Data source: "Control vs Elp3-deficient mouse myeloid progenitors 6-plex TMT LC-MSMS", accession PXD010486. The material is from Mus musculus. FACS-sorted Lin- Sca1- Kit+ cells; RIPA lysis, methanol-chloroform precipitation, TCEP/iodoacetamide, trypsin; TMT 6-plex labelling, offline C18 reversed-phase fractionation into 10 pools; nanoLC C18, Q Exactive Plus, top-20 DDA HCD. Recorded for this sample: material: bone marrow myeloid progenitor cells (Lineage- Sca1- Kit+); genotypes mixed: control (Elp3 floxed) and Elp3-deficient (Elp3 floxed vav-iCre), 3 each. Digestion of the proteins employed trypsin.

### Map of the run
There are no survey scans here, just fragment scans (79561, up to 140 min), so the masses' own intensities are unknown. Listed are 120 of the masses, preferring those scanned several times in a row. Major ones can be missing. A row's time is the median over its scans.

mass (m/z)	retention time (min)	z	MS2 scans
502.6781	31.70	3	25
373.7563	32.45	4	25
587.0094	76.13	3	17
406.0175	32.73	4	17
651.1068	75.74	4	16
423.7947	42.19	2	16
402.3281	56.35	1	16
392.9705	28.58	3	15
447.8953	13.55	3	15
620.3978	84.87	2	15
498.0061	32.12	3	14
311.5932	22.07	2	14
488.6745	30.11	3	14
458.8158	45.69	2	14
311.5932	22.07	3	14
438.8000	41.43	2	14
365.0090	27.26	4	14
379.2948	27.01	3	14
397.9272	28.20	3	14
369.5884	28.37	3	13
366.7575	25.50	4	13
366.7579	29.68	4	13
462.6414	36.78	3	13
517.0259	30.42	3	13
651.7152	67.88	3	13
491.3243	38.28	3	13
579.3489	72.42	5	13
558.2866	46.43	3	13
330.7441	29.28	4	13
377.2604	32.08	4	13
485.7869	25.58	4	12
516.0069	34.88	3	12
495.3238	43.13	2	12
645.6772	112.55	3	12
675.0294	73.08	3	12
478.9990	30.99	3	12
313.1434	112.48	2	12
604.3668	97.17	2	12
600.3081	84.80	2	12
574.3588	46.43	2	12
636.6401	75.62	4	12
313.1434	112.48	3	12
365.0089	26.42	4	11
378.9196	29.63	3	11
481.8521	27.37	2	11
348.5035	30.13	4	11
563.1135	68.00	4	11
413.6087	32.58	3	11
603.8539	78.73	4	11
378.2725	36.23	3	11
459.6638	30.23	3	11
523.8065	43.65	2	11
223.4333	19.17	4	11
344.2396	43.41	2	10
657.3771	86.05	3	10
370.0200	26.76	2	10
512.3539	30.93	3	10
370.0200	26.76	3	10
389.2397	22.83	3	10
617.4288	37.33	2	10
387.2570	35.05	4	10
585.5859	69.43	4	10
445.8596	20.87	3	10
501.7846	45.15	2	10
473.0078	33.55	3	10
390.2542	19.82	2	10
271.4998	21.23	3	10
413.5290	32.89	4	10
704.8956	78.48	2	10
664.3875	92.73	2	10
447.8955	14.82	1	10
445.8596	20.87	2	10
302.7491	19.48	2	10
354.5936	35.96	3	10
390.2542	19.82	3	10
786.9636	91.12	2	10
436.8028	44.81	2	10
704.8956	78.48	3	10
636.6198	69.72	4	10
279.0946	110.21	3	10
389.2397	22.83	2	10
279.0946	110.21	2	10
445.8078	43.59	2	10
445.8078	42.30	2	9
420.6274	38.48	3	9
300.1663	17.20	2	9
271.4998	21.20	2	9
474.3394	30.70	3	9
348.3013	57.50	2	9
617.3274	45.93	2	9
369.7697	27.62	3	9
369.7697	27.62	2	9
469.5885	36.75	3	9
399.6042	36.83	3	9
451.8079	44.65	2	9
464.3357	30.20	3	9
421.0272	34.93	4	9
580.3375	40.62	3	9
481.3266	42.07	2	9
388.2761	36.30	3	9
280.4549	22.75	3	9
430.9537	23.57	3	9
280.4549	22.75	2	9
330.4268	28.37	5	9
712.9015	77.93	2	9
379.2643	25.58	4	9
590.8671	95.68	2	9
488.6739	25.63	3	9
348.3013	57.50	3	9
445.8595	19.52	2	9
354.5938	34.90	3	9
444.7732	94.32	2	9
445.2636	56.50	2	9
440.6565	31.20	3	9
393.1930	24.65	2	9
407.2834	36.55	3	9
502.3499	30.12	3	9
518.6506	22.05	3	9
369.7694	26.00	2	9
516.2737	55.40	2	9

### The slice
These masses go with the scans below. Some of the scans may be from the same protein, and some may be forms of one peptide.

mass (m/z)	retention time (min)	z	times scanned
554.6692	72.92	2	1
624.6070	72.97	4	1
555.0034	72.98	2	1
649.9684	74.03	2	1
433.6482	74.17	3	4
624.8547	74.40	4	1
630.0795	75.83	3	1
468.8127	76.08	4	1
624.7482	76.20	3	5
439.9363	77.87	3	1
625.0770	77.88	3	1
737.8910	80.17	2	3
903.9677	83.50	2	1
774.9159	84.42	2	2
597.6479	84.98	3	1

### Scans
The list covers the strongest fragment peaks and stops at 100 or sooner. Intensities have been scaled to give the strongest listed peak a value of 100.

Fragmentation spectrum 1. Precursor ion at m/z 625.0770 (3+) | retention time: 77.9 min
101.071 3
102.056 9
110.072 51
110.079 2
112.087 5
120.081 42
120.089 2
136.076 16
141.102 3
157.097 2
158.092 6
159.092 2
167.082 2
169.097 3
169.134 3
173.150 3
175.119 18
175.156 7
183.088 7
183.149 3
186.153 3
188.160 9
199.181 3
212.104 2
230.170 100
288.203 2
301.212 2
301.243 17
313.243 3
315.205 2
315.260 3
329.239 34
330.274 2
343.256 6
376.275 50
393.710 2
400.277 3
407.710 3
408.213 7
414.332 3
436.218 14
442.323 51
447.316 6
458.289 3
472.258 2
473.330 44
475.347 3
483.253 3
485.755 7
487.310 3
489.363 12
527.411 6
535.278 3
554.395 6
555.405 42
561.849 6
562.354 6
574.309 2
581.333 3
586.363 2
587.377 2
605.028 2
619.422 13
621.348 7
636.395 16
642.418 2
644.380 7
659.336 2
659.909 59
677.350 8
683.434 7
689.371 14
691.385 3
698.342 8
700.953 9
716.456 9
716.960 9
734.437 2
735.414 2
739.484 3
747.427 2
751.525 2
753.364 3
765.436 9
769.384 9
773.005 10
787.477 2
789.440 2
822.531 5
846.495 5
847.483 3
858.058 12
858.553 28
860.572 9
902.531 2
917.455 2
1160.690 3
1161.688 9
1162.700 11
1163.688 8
Assignments:
376.28	y1 +K(tmt)
473.33	y2 +P
636.40	y3 +Y
765.44	y4 +Q(deam)
561.85	y5(2+) +K(tmt)
659.91	y7(2+) +PV
716.46	y8(2+) +I
773.01	y9(2+) +L
329.24	b1 +(tmt)-V
442.32	b2 +L
555.41	b3 +I
751.53	b5 +PV
619.42	b7(2+) +K(tmt)Q(deam)
700.95	b8(2+) +Y
747.43	y4-H2O
301.24	a1
414.33	a2
527.41	a3
683.43	internal PVK(tmt)Q(deam)
846.50	internal PVK(tmt)Q(deam)Y
136.08	Imm-Y
230.17	whole tag
562.35	y5(2+) iso1
716.96	y8(2+) iso1
ID: (tmt)-VLIPVK(tmt)Q(deam)YPK(tmt)
Est. probability: 0.99
Runners-up: none
Source protein: KH domain-containing, RNA-binding, signal transduction-associated protein 1 (Khdrbs1, Q60749) (or a close relative)

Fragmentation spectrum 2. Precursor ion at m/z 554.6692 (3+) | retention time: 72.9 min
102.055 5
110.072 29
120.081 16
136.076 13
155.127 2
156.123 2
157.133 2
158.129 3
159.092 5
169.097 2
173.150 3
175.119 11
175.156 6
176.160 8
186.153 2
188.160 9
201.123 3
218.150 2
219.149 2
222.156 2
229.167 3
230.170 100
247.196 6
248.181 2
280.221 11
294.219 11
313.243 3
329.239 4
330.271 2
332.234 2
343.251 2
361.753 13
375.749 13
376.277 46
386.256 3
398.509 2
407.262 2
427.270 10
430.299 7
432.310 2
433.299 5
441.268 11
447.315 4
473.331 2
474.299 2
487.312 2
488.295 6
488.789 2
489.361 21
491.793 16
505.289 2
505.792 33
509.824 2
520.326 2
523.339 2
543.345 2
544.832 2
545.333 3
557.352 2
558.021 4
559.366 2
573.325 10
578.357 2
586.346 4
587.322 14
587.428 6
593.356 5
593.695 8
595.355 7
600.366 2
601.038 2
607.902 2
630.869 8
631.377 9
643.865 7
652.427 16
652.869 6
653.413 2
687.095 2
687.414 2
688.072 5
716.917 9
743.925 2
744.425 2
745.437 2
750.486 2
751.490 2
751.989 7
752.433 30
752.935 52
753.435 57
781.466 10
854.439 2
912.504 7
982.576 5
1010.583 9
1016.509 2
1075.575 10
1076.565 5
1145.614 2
Assignments:
376.28	y1 +K(tmt)
489.36	y2 +L
652.43	y3 +Y
781.47	y4 +E
912.50	y5 +M
1075.58	y6 +Y
587.43	b1 +(tmt)-K(tmt)
294.22	b1(2+)
750.49	b2 +Y
375.75	b2(2+)
441.27	b3(2+) +M
1010.58	b4 +E
505.79	b4(2+)
587.32	b5(2+) +Y
643.87	b6(2+) +L
982.58	a4
102.06	Imm-E
136.08	Imm-Y
230.17	whole tag
ID: (tmt)-K(tmt)YMEYLK(tmt)
Est. probability: 0.99
Runners-up: none
Source protein: Bromodomain adjacent to zinc finger domain protein 1A (Baz1a, O88379)

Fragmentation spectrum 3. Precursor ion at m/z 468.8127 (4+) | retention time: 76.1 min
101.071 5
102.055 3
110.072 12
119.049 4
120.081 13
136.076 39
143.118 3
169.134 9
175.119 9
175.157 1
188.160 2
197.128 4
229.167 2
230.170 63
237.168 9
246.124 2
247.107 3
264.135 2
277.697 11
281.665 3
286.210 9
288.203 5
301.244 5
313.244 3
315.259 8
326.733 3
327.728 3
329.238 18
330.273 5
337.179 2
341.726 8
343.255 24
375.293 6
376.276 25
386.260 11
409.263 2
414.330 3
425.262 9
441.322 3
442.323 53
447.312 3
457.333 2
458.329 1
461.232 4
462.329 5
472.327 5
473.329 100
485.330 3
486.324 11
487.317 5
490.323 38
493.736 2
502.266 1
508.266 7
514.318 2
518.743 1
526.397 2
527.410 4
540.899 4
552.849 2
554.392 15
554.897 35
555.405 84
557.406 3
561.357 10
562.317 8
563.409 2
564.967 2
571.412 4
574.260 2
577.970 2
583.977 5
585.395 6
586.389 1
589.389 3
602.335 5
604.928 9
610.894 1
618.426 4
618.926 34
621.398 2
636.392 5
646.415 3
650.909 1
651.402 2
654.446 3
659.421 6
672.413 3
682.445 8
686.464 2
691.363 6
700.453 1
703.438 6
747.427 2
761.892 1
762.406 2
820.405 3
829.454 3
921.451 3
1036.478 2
Relative to scan 1, the neutral mass is about 0.99 Da lighter. The peaks in common include scan 1's b1, b2, b3, y1, y2 and y3. Shifted by that mass, divided by the ion's charge: scan 1's b7(2+) to 618.93, b8(2+) to 700.45, y5(2+) to 561.36, y7(2+) to 659.42.
Assignments:
376.28	y1 +K(tmt)
473.33	y2 +P
237.17	y2(2+)
636.39	y3 +Y
561.36	y5(2+) +K(tmt)Q
610.89	y6(2+) +V
659.42	y7(2+) +P
329.24	b1 +(tmt)-V
442.32	b2 +L
555.41	b3 +I
554.90	b6(2+) +PVK(tmt)
618.93	b7(2+) +Q
700.45	b8(2+) +Y
747.43	y4-NH3
552.85	y5-NH3(2+)
650.91	y7-NH3(2+)
301.24	a1
414.33	a2
527.41	a3
169.13	internal PV-CO
197.13	internal PV
457.33	internal VK(tmt)
458.33	internal K(tmt)Q-CO
486.32	internal K(tmt)Q
585.40	internal VK(tmt)Q
682.45	internal PVK(tmt)Q
101.07	Imm-Q
136.08	Imm-Y
230.17	whole tag
ID: (tmt)-VLIPVK(tmt)QYPK(tmt)
Est. probability: 0.99
Runners-up: none
Source protein: KH domain-containing, RNA-binding, signal transduction-associated protein 1 (Khdrbs1, Q60749) (or a close relative)
Looks chimeric with: (tmt)-IFVGGIK(tmt)EDTEEHHLR [z=5] - y1 175.12, y2 288.20, y3 425.26, b2 490.32, y4 562.32, b3 589.39, b4 646.42, y5 691.36, b5 703.44, y6 820.41, y7 921.45, y8 1036.48

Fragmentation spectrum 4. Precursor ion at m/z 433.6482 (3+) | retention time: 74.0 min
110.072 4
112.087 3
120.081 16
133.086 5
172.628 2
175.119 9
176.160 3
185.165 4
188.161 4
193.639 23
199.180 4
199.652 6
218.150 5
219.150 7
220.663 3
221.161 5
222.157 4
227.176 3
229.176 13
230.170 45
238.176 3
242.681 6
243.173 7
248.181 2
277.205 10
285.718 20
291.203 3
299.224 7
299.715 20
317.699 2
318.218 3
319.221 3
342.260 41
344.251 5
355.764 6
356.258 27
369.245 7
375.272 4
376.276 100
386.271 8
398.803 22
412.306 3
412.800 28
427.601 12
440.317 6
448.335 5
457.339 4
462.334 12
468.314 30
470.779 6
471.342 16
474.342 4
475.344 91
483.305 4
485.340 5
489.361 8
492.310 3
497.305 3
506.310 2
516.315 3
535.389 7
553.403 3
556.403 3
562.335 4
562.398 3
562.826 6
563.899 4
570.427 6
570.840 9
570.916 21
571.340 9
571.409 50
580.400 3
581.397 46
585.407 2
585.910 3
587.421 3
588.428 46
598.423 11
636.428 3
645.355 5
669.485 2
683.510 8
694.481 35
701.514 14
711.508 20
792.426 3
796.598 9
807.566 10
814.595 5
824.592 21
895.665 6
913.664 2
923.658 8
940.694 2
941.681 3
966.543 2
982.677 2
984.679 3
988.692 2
Assignments:
376.28	y1 +K(tmt)
475.34	y2 +V
238.18	y2(2+)
588.43	y3 +L
701.51	y4 +L
814.60	y5 +I
913.66	y6 +V
457.34	y6(2+)
386.27	b1 +(tmt)-R
193.64	b1(2+)
485.34	b2 +V
243.17	b2(2+)
598.42	b3 +I
299.72	b3(2+)
711.51	b4 +L
356.26	b4(2+)
824.59	b5 +L
412.80	b5(2+)
923.66	b6 +V
462.33	b6(2+)
468.31	b2-NH3
581.40	b3-NH3
291.20	b3-NH3(2+)
694.48	b4-NH3
807.57	b5-NH3
570.43	a3
683.51	a4
796.60	a5
895.67	a6
199.18	internal IL-CO
227.18	internal IL
112.09	Imm-R-NH3
230.17	whole tag
ID: (tmt)-RVILLVK(tmt)
Est. probability: 0.99
Runners-up: none
Source protein: 6-phosphogluconate dehydrogenase, decarboxylating (Pgd, Q9DCD0)

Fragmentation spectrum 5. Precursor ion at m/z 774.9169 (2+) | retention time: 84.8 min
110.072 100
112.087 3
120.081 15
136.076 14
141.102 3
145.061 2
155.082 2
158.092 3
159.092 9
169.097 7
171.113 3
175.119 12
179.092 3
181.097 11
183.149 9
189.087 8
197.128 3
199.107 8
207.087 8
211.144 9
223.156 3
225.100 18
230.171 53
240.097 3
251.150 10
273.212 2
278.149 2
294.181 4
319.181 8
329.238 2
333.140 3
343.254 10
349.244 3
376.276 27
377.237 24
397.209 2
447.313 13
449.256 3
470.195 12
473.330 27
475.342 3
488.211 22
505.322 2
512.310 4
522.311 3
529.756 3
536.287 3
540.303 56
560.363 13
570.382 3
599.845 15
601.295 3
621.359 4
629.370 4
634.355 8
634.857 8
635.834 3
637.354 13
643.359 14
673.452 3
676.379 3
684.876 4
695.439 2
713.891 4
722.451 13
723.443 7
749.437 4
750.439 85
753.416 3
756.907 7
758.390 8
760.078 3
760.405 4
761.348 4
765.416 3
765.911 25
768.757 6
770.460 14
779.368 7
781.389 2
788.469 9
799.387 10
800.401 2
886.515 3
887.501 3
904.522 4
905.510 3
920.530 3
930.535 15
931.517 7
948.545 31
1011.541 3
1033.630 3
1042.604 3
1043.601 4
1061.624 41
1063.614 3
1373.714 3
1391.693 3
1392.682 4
Assignments:
488.21	y5
601.30	y6 +L
799.39	y8 +PT
377.24	b1 +(tmt)-F
540.30	b2 +Y
637.35	b3 +P
750.44	b4 +I
948.55	b6 +PT
1061.62	b7 +L
599.85	b8(2+) +H
643.36	b9(2+) +S
145.06	y2-H2O
333.14	y4-H2O
470.20	y5-H2O
781.39	y8-H2O
930.54	b6-H2O
634.36	b9-H2O(2+)
684.88	b10-H2O(2+)
349.24	a1
512.31	a2
1033.63	a7
765.91	precursor-H2O(2+)
171.11	internal PT-CO
181.10	internal PT-H2O
183.15	internal PI-CO
189.09	internal ST
199.11	internal PT
207.09	internal HS-H2O
211.14	internal PI
223.16	internal LH-CO
225.10	internal HS
251.15	internal LH
536.29	internal PTLHS
110.07	Imm-H
120.08	Imm-F
136.08	Imm-Y
230.17	whole tag
634.86	b9-H2O(2+) iso1
ID: (tmt)-FYPIPTLHSTGS
Est. probability: 0.99
Runners-up: none
Source protein: STE20-like serine/threonine-protein kinase (Slk, O54988)

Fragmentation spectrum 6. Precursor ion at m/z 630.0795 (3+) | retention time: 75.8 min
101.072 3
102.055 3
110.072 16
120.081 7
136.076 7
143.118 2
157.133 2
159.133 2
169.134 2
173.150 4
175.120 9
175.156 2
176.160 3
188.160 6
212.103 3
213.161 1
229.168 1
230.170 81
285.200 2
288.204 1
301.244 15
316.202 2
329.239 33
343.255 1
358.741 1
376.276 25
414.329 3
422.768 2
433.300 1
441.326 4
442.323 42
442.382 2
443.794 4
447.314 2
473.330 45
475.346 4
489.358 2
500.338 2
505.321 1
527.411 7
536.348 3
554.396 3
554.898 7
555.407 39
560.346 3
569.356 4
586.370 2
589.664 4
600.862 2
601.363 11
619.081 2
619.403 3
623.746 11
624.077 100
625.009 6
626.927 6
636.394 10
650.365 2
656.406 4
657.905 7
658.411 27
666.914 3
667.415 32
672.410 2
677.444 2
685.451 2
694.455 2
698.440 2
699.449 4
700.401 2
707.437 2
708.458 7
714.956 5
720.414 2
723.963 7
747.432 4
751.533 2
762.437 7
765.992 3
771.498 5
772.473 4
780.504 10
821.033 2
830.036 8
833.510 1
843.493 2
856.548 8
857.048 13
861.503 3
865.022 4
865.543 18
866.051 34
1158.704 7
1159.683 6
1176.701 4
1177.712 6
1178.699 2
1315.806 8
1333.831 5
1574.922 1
Assignments: -
ID: none found

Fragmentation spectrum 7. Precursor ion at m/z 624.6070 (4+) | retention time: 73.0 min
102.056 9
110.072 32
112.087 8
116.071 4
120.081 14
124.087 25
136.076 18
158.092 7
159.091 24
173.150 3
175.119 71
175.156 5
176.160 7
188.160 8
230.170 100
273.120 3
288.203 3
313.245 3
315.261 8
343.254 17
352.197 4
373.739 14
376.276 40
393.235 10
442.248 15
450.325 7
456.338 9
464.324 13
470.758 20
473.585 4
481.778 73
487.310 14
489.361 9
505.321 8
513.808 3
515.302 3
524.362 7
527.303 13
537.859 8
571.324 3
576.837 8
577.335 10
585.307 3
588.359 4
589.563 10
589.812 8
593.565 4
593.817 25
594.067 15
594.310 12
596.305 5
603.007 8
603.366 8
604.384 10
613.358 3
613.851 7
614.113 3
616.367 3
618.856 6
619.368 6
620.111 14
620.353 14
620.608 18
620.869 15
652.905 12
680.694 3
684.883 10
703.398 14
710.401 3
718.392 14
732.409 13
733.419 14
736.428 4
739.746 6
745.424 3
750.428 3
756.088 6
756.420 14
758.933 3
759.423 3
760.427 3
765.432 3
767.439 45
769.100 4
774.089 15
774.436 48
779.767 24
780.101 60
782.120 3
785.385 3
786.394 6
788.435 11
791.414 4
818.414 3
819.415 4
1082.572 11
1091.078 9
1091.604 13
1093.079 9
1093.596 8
Assignments:
175.12	y1 +R
373.74	y4(2+) +K(tmt)VD
481.78	y6(2+) +SE
596.31	y8(2+) +ND
680.69	y13(3+)
718.39	y14(3+) +L
343.25	b1 +(tmt)-L
456.34	b2 +L
464.32	b4(2+) +NK(tmt)
537.86	b5(2+) +F
652.91	b7(2+) +TE
767.44	b9(2+) +ND
774.44	b14(3+)
158.09	y1-NH3
273.12	y2-NH3
758.93	b9-NH3(2+)
315.26	a1
620.11	precursor-H2O(4+)
620.35	precursor-NH3(4+)
102.06	Imm-E
112.09	Imm-R-NH3
120.08	Imm-F
230.17	whole tag
620.61	precursor-NH3(4+) iso1
ID: (tmt)-LLNK(tmt)FTENDSEK(tmt)VDR
Est. probability: 0.99
Runners-up: none
Source protein: Beta-catenin-like protein 1 (Ctnnbl1, Q9CWL8)

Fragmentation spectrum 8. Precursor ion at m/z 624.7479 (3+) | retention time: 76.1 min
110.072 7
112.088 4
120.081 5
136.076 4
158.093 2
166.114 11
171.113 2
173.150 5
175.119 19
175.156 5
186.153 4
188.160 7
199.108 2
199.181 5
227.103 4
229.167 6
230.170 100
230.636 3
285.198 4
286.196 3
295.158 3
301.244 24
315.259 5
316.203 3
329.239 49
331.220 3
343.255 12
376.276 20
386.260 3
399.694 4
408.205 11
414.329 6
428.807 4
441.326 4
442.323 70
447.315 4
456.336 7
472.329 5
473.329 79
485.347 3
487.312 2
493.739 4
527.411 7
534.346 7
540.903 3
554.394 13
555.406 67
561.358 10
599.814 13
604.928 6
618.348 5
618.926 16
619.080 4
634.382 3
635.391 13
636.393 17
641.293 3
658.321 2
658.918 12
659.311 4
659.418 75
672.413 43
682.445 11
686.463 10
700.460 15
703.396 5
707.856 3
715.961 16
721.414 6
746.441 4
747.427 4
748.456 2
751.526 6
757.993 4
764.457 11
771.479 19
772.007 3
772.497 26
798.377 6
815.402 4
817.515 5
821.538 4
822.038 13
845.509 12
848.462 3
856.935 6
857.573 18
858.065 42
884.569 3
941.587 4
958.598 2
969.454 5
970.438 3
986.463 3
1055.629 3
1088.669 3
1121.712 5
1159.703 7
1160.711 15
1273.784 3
Same neutral mass as scan 3, at another charge and at about the same time. Recurring here: scan 3's b3, b7(2+), b8(2+), y1, y2, y3, y5(2+) and y7(2+).
Assignments:
376.28	y1 +K(tmt)
473.33	y2 +P
636.39	y3 +Y
764.46	y4 +Q
1121.71	y5 +K(tmt)
561.36	y5(2+)
659.42	y7(2+) +PV
715.96	y8(2+) +I
772.50	y9(2+) +L
329.24	b1 +(tmt)-V
442.32	b2 +L
555.41	b3 +I
751.53	b5 +PV
618.93	b7(2+) +K(tmt)Q
700.46	b8(2+) +Y
746.44	y4-H2O
747.43	y4-NH3
301.24	a1
414.33	a2
527.41	a3
682.45	internal PVK(tmt)Q
748.46	internal VK(tmt)QY
845.51	internal PVK(tmt)QY
136.08	Imm-Y
230.17	whole tag
ID: (tmt)-VLIPVK(tmt)QYPK(tmt)
Est. probability: 0.99
Runners-up: none
Source protein: KH domain-containing, RNA-binding, signal transduction-associated protein 1 (Khdrbs1, Q60749) (or a close relative)

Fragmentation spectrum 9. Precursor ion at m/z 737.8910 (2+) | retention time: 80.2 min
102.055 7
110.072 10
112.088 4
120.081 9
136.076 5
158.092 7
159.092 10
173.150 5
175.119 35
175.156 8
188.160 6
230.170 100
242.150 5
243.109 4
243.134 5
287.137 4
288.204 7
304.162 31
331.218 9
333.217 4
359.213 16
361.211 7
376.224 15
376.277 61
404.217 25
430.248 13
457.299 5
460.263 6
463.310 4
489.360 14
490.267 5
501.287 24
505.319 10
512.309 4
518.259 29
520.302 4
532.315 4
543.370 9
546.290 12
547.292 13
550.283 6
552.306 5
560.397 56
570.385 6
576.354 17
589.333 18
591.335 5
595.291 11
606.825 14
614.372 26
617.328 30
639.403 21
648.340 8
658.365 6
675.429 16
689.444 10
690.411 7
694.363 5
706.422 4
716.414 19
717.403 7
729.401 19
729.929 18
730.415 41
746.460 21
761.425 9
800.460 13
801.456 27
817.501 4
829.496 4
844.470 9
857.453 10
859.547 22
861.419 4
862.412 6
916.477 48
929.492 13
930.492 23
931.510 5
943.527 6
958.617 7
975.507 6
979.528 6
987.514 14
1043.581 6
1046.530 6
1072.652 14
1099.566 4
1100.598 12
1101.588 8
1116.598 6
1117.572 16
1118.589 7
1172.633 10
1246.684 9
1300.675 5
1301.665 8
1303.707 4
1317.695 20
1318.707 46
Assignments:
175.12	y1 +R
304.16	y2 +E
546.29	y4 +LE
861.42	y6 +WE
359.21	b1 +(tmt)-E
430.25	b2 +A
501.29	b3 +A
614.37	b4 +I
800.46	b5 +W
929.49	b6 +E
1300.68	b9 +LEE
158.09	y1-NH3
287.14	y2-NH3
550.28	y9-NH3(2+)
331.22	a1
102.06	Imm-E
112.09	Imm-R-NH3
159.09	Imm-W
230.17	whole tag
ID: (tmt)-EAAIWELEER
Est. probability: 0.99
Runners-up: none
Source protein: STE20-like serine/threonine-protein kinase (Slk, O54988)
Looks chimeric with: (tmt)-TEPTAQQNLALQLAEK(tmt) [z=3] - y1 376.28, b2 460.26, y2 505.32, y3 576.35, b4 658.37, y4 689.44, b5 729.40, y5 817.50, b6 857.45, b8 1099.57

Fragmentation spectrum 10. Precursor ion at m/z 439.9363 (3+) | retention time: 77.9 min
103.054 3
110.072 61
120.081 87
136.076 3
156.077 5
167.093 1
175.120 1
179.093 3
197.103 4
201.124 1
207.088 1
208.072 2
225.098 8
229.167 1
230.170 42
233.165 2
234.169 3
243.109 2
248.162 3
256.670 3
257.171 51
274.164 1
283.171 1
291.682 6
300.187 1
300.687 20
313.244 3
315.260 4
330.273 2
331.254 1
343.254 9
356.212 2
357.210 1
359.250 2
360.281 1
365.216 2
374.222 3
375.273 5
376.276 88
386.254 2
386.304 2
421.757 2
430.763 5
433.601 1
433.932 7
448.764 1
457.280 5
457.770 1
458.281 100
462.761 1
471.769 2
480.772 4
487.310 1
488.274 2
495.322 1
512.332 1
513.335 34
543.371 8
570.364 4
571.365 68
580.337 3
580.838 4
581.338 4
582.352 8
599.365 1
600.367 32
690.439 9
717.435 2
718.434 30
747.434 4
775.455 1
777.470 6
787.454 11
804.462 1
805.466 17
Assignments:
376.28	y1 +K(tmt)
513.34	y2 +H
257.17	y2(2+)
600.37	y3 +S
300.69	y3(2+)
747.43	y4 +F
374.22	y4(2+)
430.76	y5(2+) +L
488.27	y6(2+) +D
343.25	b1 +(tmt)-L
458.28	b2 +D
571.37	b3 +L
718.43	b4 +F
805.47	b5 +S
471.77	b6(2+) +H
359.25	y1-NH3
495.32	y2-H2O
582.35	y3-H2O
291.68	y3-H2O(2+)
365.22	y4-H2O(2+)
421.76	y5-H2O(2+)
787.45	b5-H2O
462.76	b6-H2O(2+)
315.26	a1
543.37	a3
690.44	a4
777.47	a5
433.93	precursor-H2O(3+)
197.10	internal SH-CO
207.09	internal SH-H2O
225.10	internal SH
110.07	Imm-H
120.08	Imm-F
230.17	whole tag
ID: (tmt)-LDLFSHK(tmt)
Est. probability: 0.99
Runners-up: none
Source protein: KH domain-containing, RNA-binding, signal transduction-associated protein 1 (Khdrbs1, Q60749)

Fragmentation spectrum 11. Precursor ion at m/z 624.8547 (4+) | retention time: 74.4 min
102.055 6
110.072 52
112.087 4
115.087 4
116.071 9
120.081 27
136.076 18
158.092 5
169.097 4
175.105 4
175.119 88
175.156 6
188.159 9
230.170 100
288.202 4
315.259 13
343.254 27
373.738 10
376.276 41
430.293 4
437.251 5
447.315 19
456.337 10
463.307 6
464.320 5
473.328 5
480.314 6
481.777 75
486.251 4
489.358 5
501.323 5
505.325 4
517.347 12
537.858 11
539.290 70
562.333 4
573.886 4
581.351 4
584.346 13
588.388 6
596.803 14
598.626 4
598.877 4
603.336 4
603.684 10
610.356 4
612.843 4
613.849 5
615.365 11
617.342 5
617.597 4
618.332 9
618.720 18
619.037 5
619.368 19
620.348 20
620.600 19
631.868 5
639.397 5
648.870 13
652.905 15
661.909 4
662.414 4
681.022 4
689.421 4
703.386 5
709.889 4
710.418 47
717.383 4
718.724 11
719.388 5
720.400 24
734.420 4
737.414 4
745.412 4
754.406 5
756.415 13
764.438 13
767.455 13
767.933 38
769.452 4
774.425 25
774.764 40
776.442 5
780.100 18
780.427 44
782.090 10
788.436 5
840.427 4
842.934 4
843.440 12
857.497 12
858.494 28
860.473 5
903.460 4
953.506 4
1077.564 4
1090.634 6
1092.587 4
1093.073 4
Against scan 7, the neutral mass is about 0.99 Da heavier. Shared peaks include scan 7's b1, b2, b4(2+), b5(2+), b7(2+), y1, y4(2+) and y6(2+). Moved by the same mass, divided by the ion's charge: scan 7's b9(2+) to 767.93, b14(3+) to 774.76, y8(2+) to 596.80, y13(3+) to 681.02, y14(3+) to 718.72.
Assignments:
175.12	y1 +R
373.74	y4(2+) +K(tmt)VD
481.78	y6(2+) +SE
1077.56	y7 +D
539.29	y7(2+)
596.80	y8(2+) +N(deam)
681.02	y13(3+)
718.72	y14(3+) +L
343.25	b1 +(tmt)-L
456.34	b2 +L
464.32	b4(2+) +NK(tmt)
537.86	b5(2+) +F
588.39	b6(2+) +T
652.91	b7(2+) +E
710.42	b8(2+) +N(deam)
767.93	b9(2+) +D
703.39	b12(3+) +SEK(tmt)
774.76	b14(3+) +VD
158.09	y1-NH3
857.50	y5-H2O
858.49	y5-NH3
315.26	a1
620.35	precursor-H2O(4+)
620.60	precursor-NH3(4+)
102.06	Imm-E
112.09	Imm-R-NH3
120.08	Imm-F
230.17	whole tag
ID: (tmt)-LLNK(tmt)FTEN(deam)DSEK(tmt)VDR
Est. probability: 0.99
Runners-up: none
Source protein: Beta-catenin-like protein 1 (Ctnnbl1, Q9CWL8)

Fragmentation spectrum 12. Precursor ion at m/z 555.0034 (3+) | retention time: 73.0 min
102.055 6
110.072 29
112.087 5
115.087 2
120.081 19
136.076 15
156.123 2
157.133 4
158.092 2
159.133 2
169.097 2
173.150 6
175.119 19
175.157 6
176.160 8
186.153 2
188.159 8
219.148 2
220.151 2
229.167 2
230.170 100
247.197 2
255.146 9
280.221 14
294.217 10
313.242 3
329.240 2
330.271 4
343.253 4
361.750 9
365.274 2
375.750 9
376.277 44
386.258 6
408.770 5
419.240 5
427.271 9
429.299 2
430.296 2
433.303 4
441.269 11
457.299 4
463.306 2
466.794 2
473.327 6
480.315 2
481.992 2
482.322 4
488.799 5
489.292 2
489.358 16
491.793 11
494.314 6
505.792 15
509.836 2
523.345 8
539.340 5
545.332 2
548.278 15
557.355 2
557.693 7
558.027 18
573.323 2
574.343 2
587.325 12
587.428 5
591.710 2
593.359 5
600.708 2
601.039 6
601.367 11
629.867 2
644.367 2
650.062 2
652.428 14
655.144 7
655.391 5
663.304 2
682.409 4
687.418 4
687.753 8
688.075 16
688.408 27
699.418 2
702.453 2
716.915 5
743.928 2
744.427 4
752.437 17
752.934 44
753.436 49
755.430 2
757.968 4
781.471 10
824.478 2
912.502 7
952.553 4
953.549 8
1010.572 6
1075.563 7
Assignments:
376.28	y1 +K(tmt)
489.36	y2 +L
652.43	y3 +Y
781.47	y4 +E
912.50	y5 +M
1075.56	y6 +Y
587.43	b1 +(tmt)-K(tmt)
294.22	b1(2+)
375.75	b2(2+) +Y
441.27	b3(2+) +M
1010.57	b4 +E
505.79	b4(2+)
587.33	b5(2+) +Y
102.06	Imm-E
136.08	Imm-Y
230.17	whole tag
ID: (tmt)-K(tmt)YMEYLK(tmt) as its M+1 isotope
Est. probability: 0.99
Runners-up: none
Source protein: Bromodomain adjacent to zinc finger domain protein 1A (Baz1a, O88379)

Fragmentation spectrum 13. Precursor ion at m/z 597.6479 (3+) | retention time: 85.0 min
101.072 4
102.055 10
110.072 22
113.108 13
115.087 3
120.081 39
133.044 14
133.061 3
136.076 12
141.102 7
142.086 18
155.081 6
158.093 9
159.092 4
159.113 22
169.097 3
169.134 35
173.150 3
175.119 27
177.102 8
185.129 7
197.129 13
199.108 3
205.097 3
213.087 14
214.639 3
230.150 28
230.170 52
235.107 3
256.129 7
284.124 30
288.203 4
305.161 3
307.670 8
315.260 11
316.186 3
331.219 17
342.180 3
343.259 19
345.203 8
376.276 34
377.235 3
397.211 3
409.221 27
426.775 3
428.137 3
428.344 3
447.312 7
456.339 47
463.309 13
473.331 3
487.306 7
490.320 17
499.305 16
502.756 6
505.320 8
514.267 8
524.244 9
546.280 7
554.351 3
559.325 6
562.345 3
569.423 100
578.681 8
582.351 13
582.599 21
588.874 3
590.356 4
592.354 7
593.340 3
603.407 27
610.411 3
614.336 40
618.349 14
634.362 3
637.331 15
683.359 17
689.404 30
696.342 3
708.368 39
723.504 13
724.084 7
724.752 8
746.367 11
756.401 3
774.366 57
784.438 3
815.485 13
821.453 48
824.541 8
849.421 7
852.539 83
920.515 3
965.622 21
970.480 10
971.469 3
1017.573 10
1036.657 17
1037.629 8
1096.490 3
Assignments:
175.12	y1 +R
409.22	y3 +SF
524.24	y4 +D
637.33	y5 +I
708.37	y6 +A
821.45	y7 +I
920.52	y8 +V
1017.57	y9 +P
331.22	b1 +(tmt)-T
499.31	b3 +PA
614.34	b4 +D
774.37	b5 +C(cam)
970.48	b7 +PV
158.09	y1-NH3
305.16	y2-NH3
746.37	a5
284.12	internal PAD
120.08	Imm-F
133.04	Imm-C(cam)
230.17	whole tag
ID: (tmt)-TPADC(cam)PVIAIDSFR
Est. probability: 0.99
Runners-up: none
Source protein: Endoplasmic reticulum resident protein 44 (Erp44, Q9D1Q6)

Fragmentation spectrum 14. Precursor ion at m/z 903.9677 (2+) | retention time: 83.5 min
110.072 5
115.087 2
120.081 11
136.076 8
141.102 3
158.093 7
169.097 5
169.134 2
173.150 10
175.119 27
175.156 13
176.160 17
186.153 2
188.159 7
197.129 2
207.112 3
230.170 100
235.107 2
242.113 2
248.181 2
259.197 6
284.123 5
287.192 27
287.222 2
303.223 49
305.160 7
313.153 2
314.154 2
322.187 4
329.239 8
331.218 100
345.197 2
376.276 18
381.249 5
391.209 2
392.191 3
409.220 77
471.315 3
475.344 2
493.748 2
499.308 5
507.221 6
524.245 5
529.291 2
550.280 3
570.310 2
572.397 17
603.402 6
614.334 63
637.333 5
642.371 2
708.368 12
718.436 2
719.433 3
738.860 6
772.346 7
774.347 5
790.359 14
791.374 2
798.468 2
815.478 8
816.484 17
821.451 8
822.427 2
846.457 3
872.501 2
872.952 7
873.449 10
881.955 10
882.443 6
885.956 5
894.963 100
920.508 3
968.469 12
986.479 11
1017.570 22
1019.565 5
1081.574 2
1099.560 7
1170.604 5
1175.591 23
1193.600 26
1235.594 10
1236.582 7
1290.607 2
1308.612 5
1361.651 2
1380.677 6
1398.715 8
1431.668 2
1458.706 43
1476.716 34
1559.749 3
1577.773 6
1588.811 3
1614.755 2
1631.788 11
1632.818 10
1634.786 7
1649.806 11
Relative to scan 13, this peptide measures about 16.00 Da heavier. The peaks in common include scan 13's b3, b4, y1, y3, y4, y5, y6 and y7. Shifted by that mass: scan 13's b7 to 986.48.
Assignments:
175.12	y1 +R
322.19	y2 +F
409.22	y3 +S
524.25	y4 +D
637.33	y5 +I
708.37	y6 +A
821.45	y7 +I
1193.60	y10 +C(cam)P(ox)V
1308.61	y11 +D
1476.72	y13 +PA
738.86	y13(2+)
331.22	b1 +(tmt)-T
499.31	b3 +PA
614.33	b4 +D
986.48	b7 +C(cam)P(ox)V
1099.56	b8 +I
1170.60	b9 +A
1398.72	b11 +ID
1632.82	b13 +SF
158.09	y1-NH3
305.16	y2-NH3
391.21	y3-H2O
392.19	y3-NH3
507.22	y4-NH3
1175.59	y10-H2O
1290.61	y11-H2O
1361.65	y12-H2O
1458.71	y13-H2O
968.47	b7-H2O
303.22	a1
471.32	a3
894.96	precursor-H2O(2+)
141.10	internal PA-CO
169.10	internal PA
207.11	internal SF-CO
235.11	internal SF
284.12	internal PAD
120.08	Imm-F
230.17	whole tag
ID: (tmt)-TPADC(cam)P(ox)VIAIDSFR
Est. probability: 0.75
Runners-up: none
Source protein: Endoplasmic reticulum resident protein 44 (Erp44, Q9D1Q6), if the peptide is right

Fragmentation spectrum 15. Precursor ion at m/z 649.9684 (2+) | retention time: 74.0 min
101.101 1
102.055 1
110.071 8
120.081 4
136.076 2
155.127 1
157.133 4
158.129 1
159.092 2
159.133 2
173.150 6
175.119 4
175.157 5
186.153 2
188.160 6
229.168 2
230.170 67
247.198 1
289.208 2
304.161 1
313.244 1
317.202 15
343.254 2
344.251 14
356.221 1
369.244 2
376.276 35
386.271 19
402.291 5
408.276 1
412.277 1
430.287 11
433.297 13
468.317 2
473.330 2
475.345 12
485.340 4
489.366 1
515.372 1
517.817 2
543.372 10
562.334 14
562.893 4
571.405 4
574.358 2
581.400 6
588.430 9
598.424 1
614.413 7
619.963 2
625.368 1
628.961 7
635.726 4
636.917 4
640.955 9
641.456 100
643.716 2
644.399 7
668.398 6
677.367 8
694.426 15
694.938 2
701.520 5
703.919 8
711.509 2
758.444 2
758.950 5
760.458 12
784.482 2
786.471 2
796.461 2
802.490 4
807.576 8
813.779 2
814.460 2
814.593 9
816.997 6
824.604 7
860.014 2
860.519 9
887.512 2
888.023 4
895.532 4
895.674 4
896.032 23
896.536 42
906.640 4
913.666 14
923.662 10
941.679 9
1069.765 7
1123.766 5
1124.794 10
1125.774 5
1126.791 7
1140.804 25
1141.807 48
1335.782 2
The same neutral mass as scan 4, at another charge and at about the same time. Recurring here: scan 4's b4, b6, y1, y2, y3, y4, y5 and y6.
Assignments:
376.28	y1 +K(tmt)
475.35	y2 +V
588.43	y3 +L
701.52	y4 +L
814.59	y5 +I
913.67	y6 +V
386.27	b1 +(tmt)-R
485.34	b2 +V
598.42	b3 +I
711.51	b4 +L
923.66	b6 +LV
571.41	y3-NH3
468.32	b2-NH3
581.40	b3-NH3
906.64	b6-NH3
641.46	precursor-NH3(2+)
230.17	whole tag
ID: (tmt)-RVILLVK(tmt)
Est. probability: 0.99
Runners-up: none
Source protein: 6-phosphogluconate dehydrogenase, decarboxylating (Pgd, Q9DCD0)

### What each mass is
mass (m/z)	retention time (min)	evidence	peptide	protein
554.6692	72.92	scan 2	(tmt)-K(tmt)YMEYLK(tmt)	Baz1a
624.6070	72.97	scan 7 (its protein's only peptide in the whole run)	(tmt)-LLNK(tmt)FTENDSEK(tmt)VDR	Ctnnbl1 (rests on one peptide)
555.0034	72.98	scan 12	(tmt)-K(tmt)YMEYLK(tmt) as its M+1 isotope	Baz1a
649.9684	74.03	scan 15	(tmt)-RVILLVK(tmt)	Pgd
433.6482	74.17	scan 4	(tmt)-RVILLVK(tmt)	Pgd
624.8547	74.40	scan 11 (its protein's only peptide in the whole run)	(tmt)-LLNK(tmt)FTEN(deam)DSEK(tmt)VDR	Ctnnbl1 (rests on one peptide)
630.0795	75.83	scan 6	unassigned	-
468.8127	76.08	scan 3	(tmt)-VLIPVK(tmt)QYPK(tmt)	Khdrbs1 (or a close relative)
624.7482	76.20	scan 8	(tmt)-VLIPVK(tmt)QYPK(tmt)	Khdrbs1 (or a close relative)
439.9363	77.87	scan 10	(tmt)-LDLFSHK(tmt)	Khdrbs1
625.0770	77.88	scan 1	(tmt)-VLIPVK(tmt)Q(deam)YPK(tmt)	Khdrbs1 (or a close relative)
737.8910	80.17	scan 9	(tmt)-EAAIWELEER	Slk
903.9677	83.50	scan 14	(tmt)-TPADC(cam)P(ox)VIAIDSFR (uncertain)	Erp44, if the peptide is right
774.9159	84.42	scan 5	(tmt)-FYPIPTLHSTGS	Slk
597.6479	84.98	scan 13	(tmt)-TPADC(cam)PVIAIDSFR	Erp44

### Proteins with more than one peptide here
- Scans 1, 3, 8 and 10: 2 peptides of KH domain-containing, RNA-binding, signal transduction-associated protein 1 (Khdrbs1, Q60749). These scans cover residues 146-152 and 160-169 of its 443 residues. 1 of the peptides could also come from a close relative.
- Scans 5 and 9: 2 peptides of STE20-like serine/threonine-protein kinase (Slk, O54988). These scans cover residues 1003-1012 and 1222-1233 of its 1233 residues.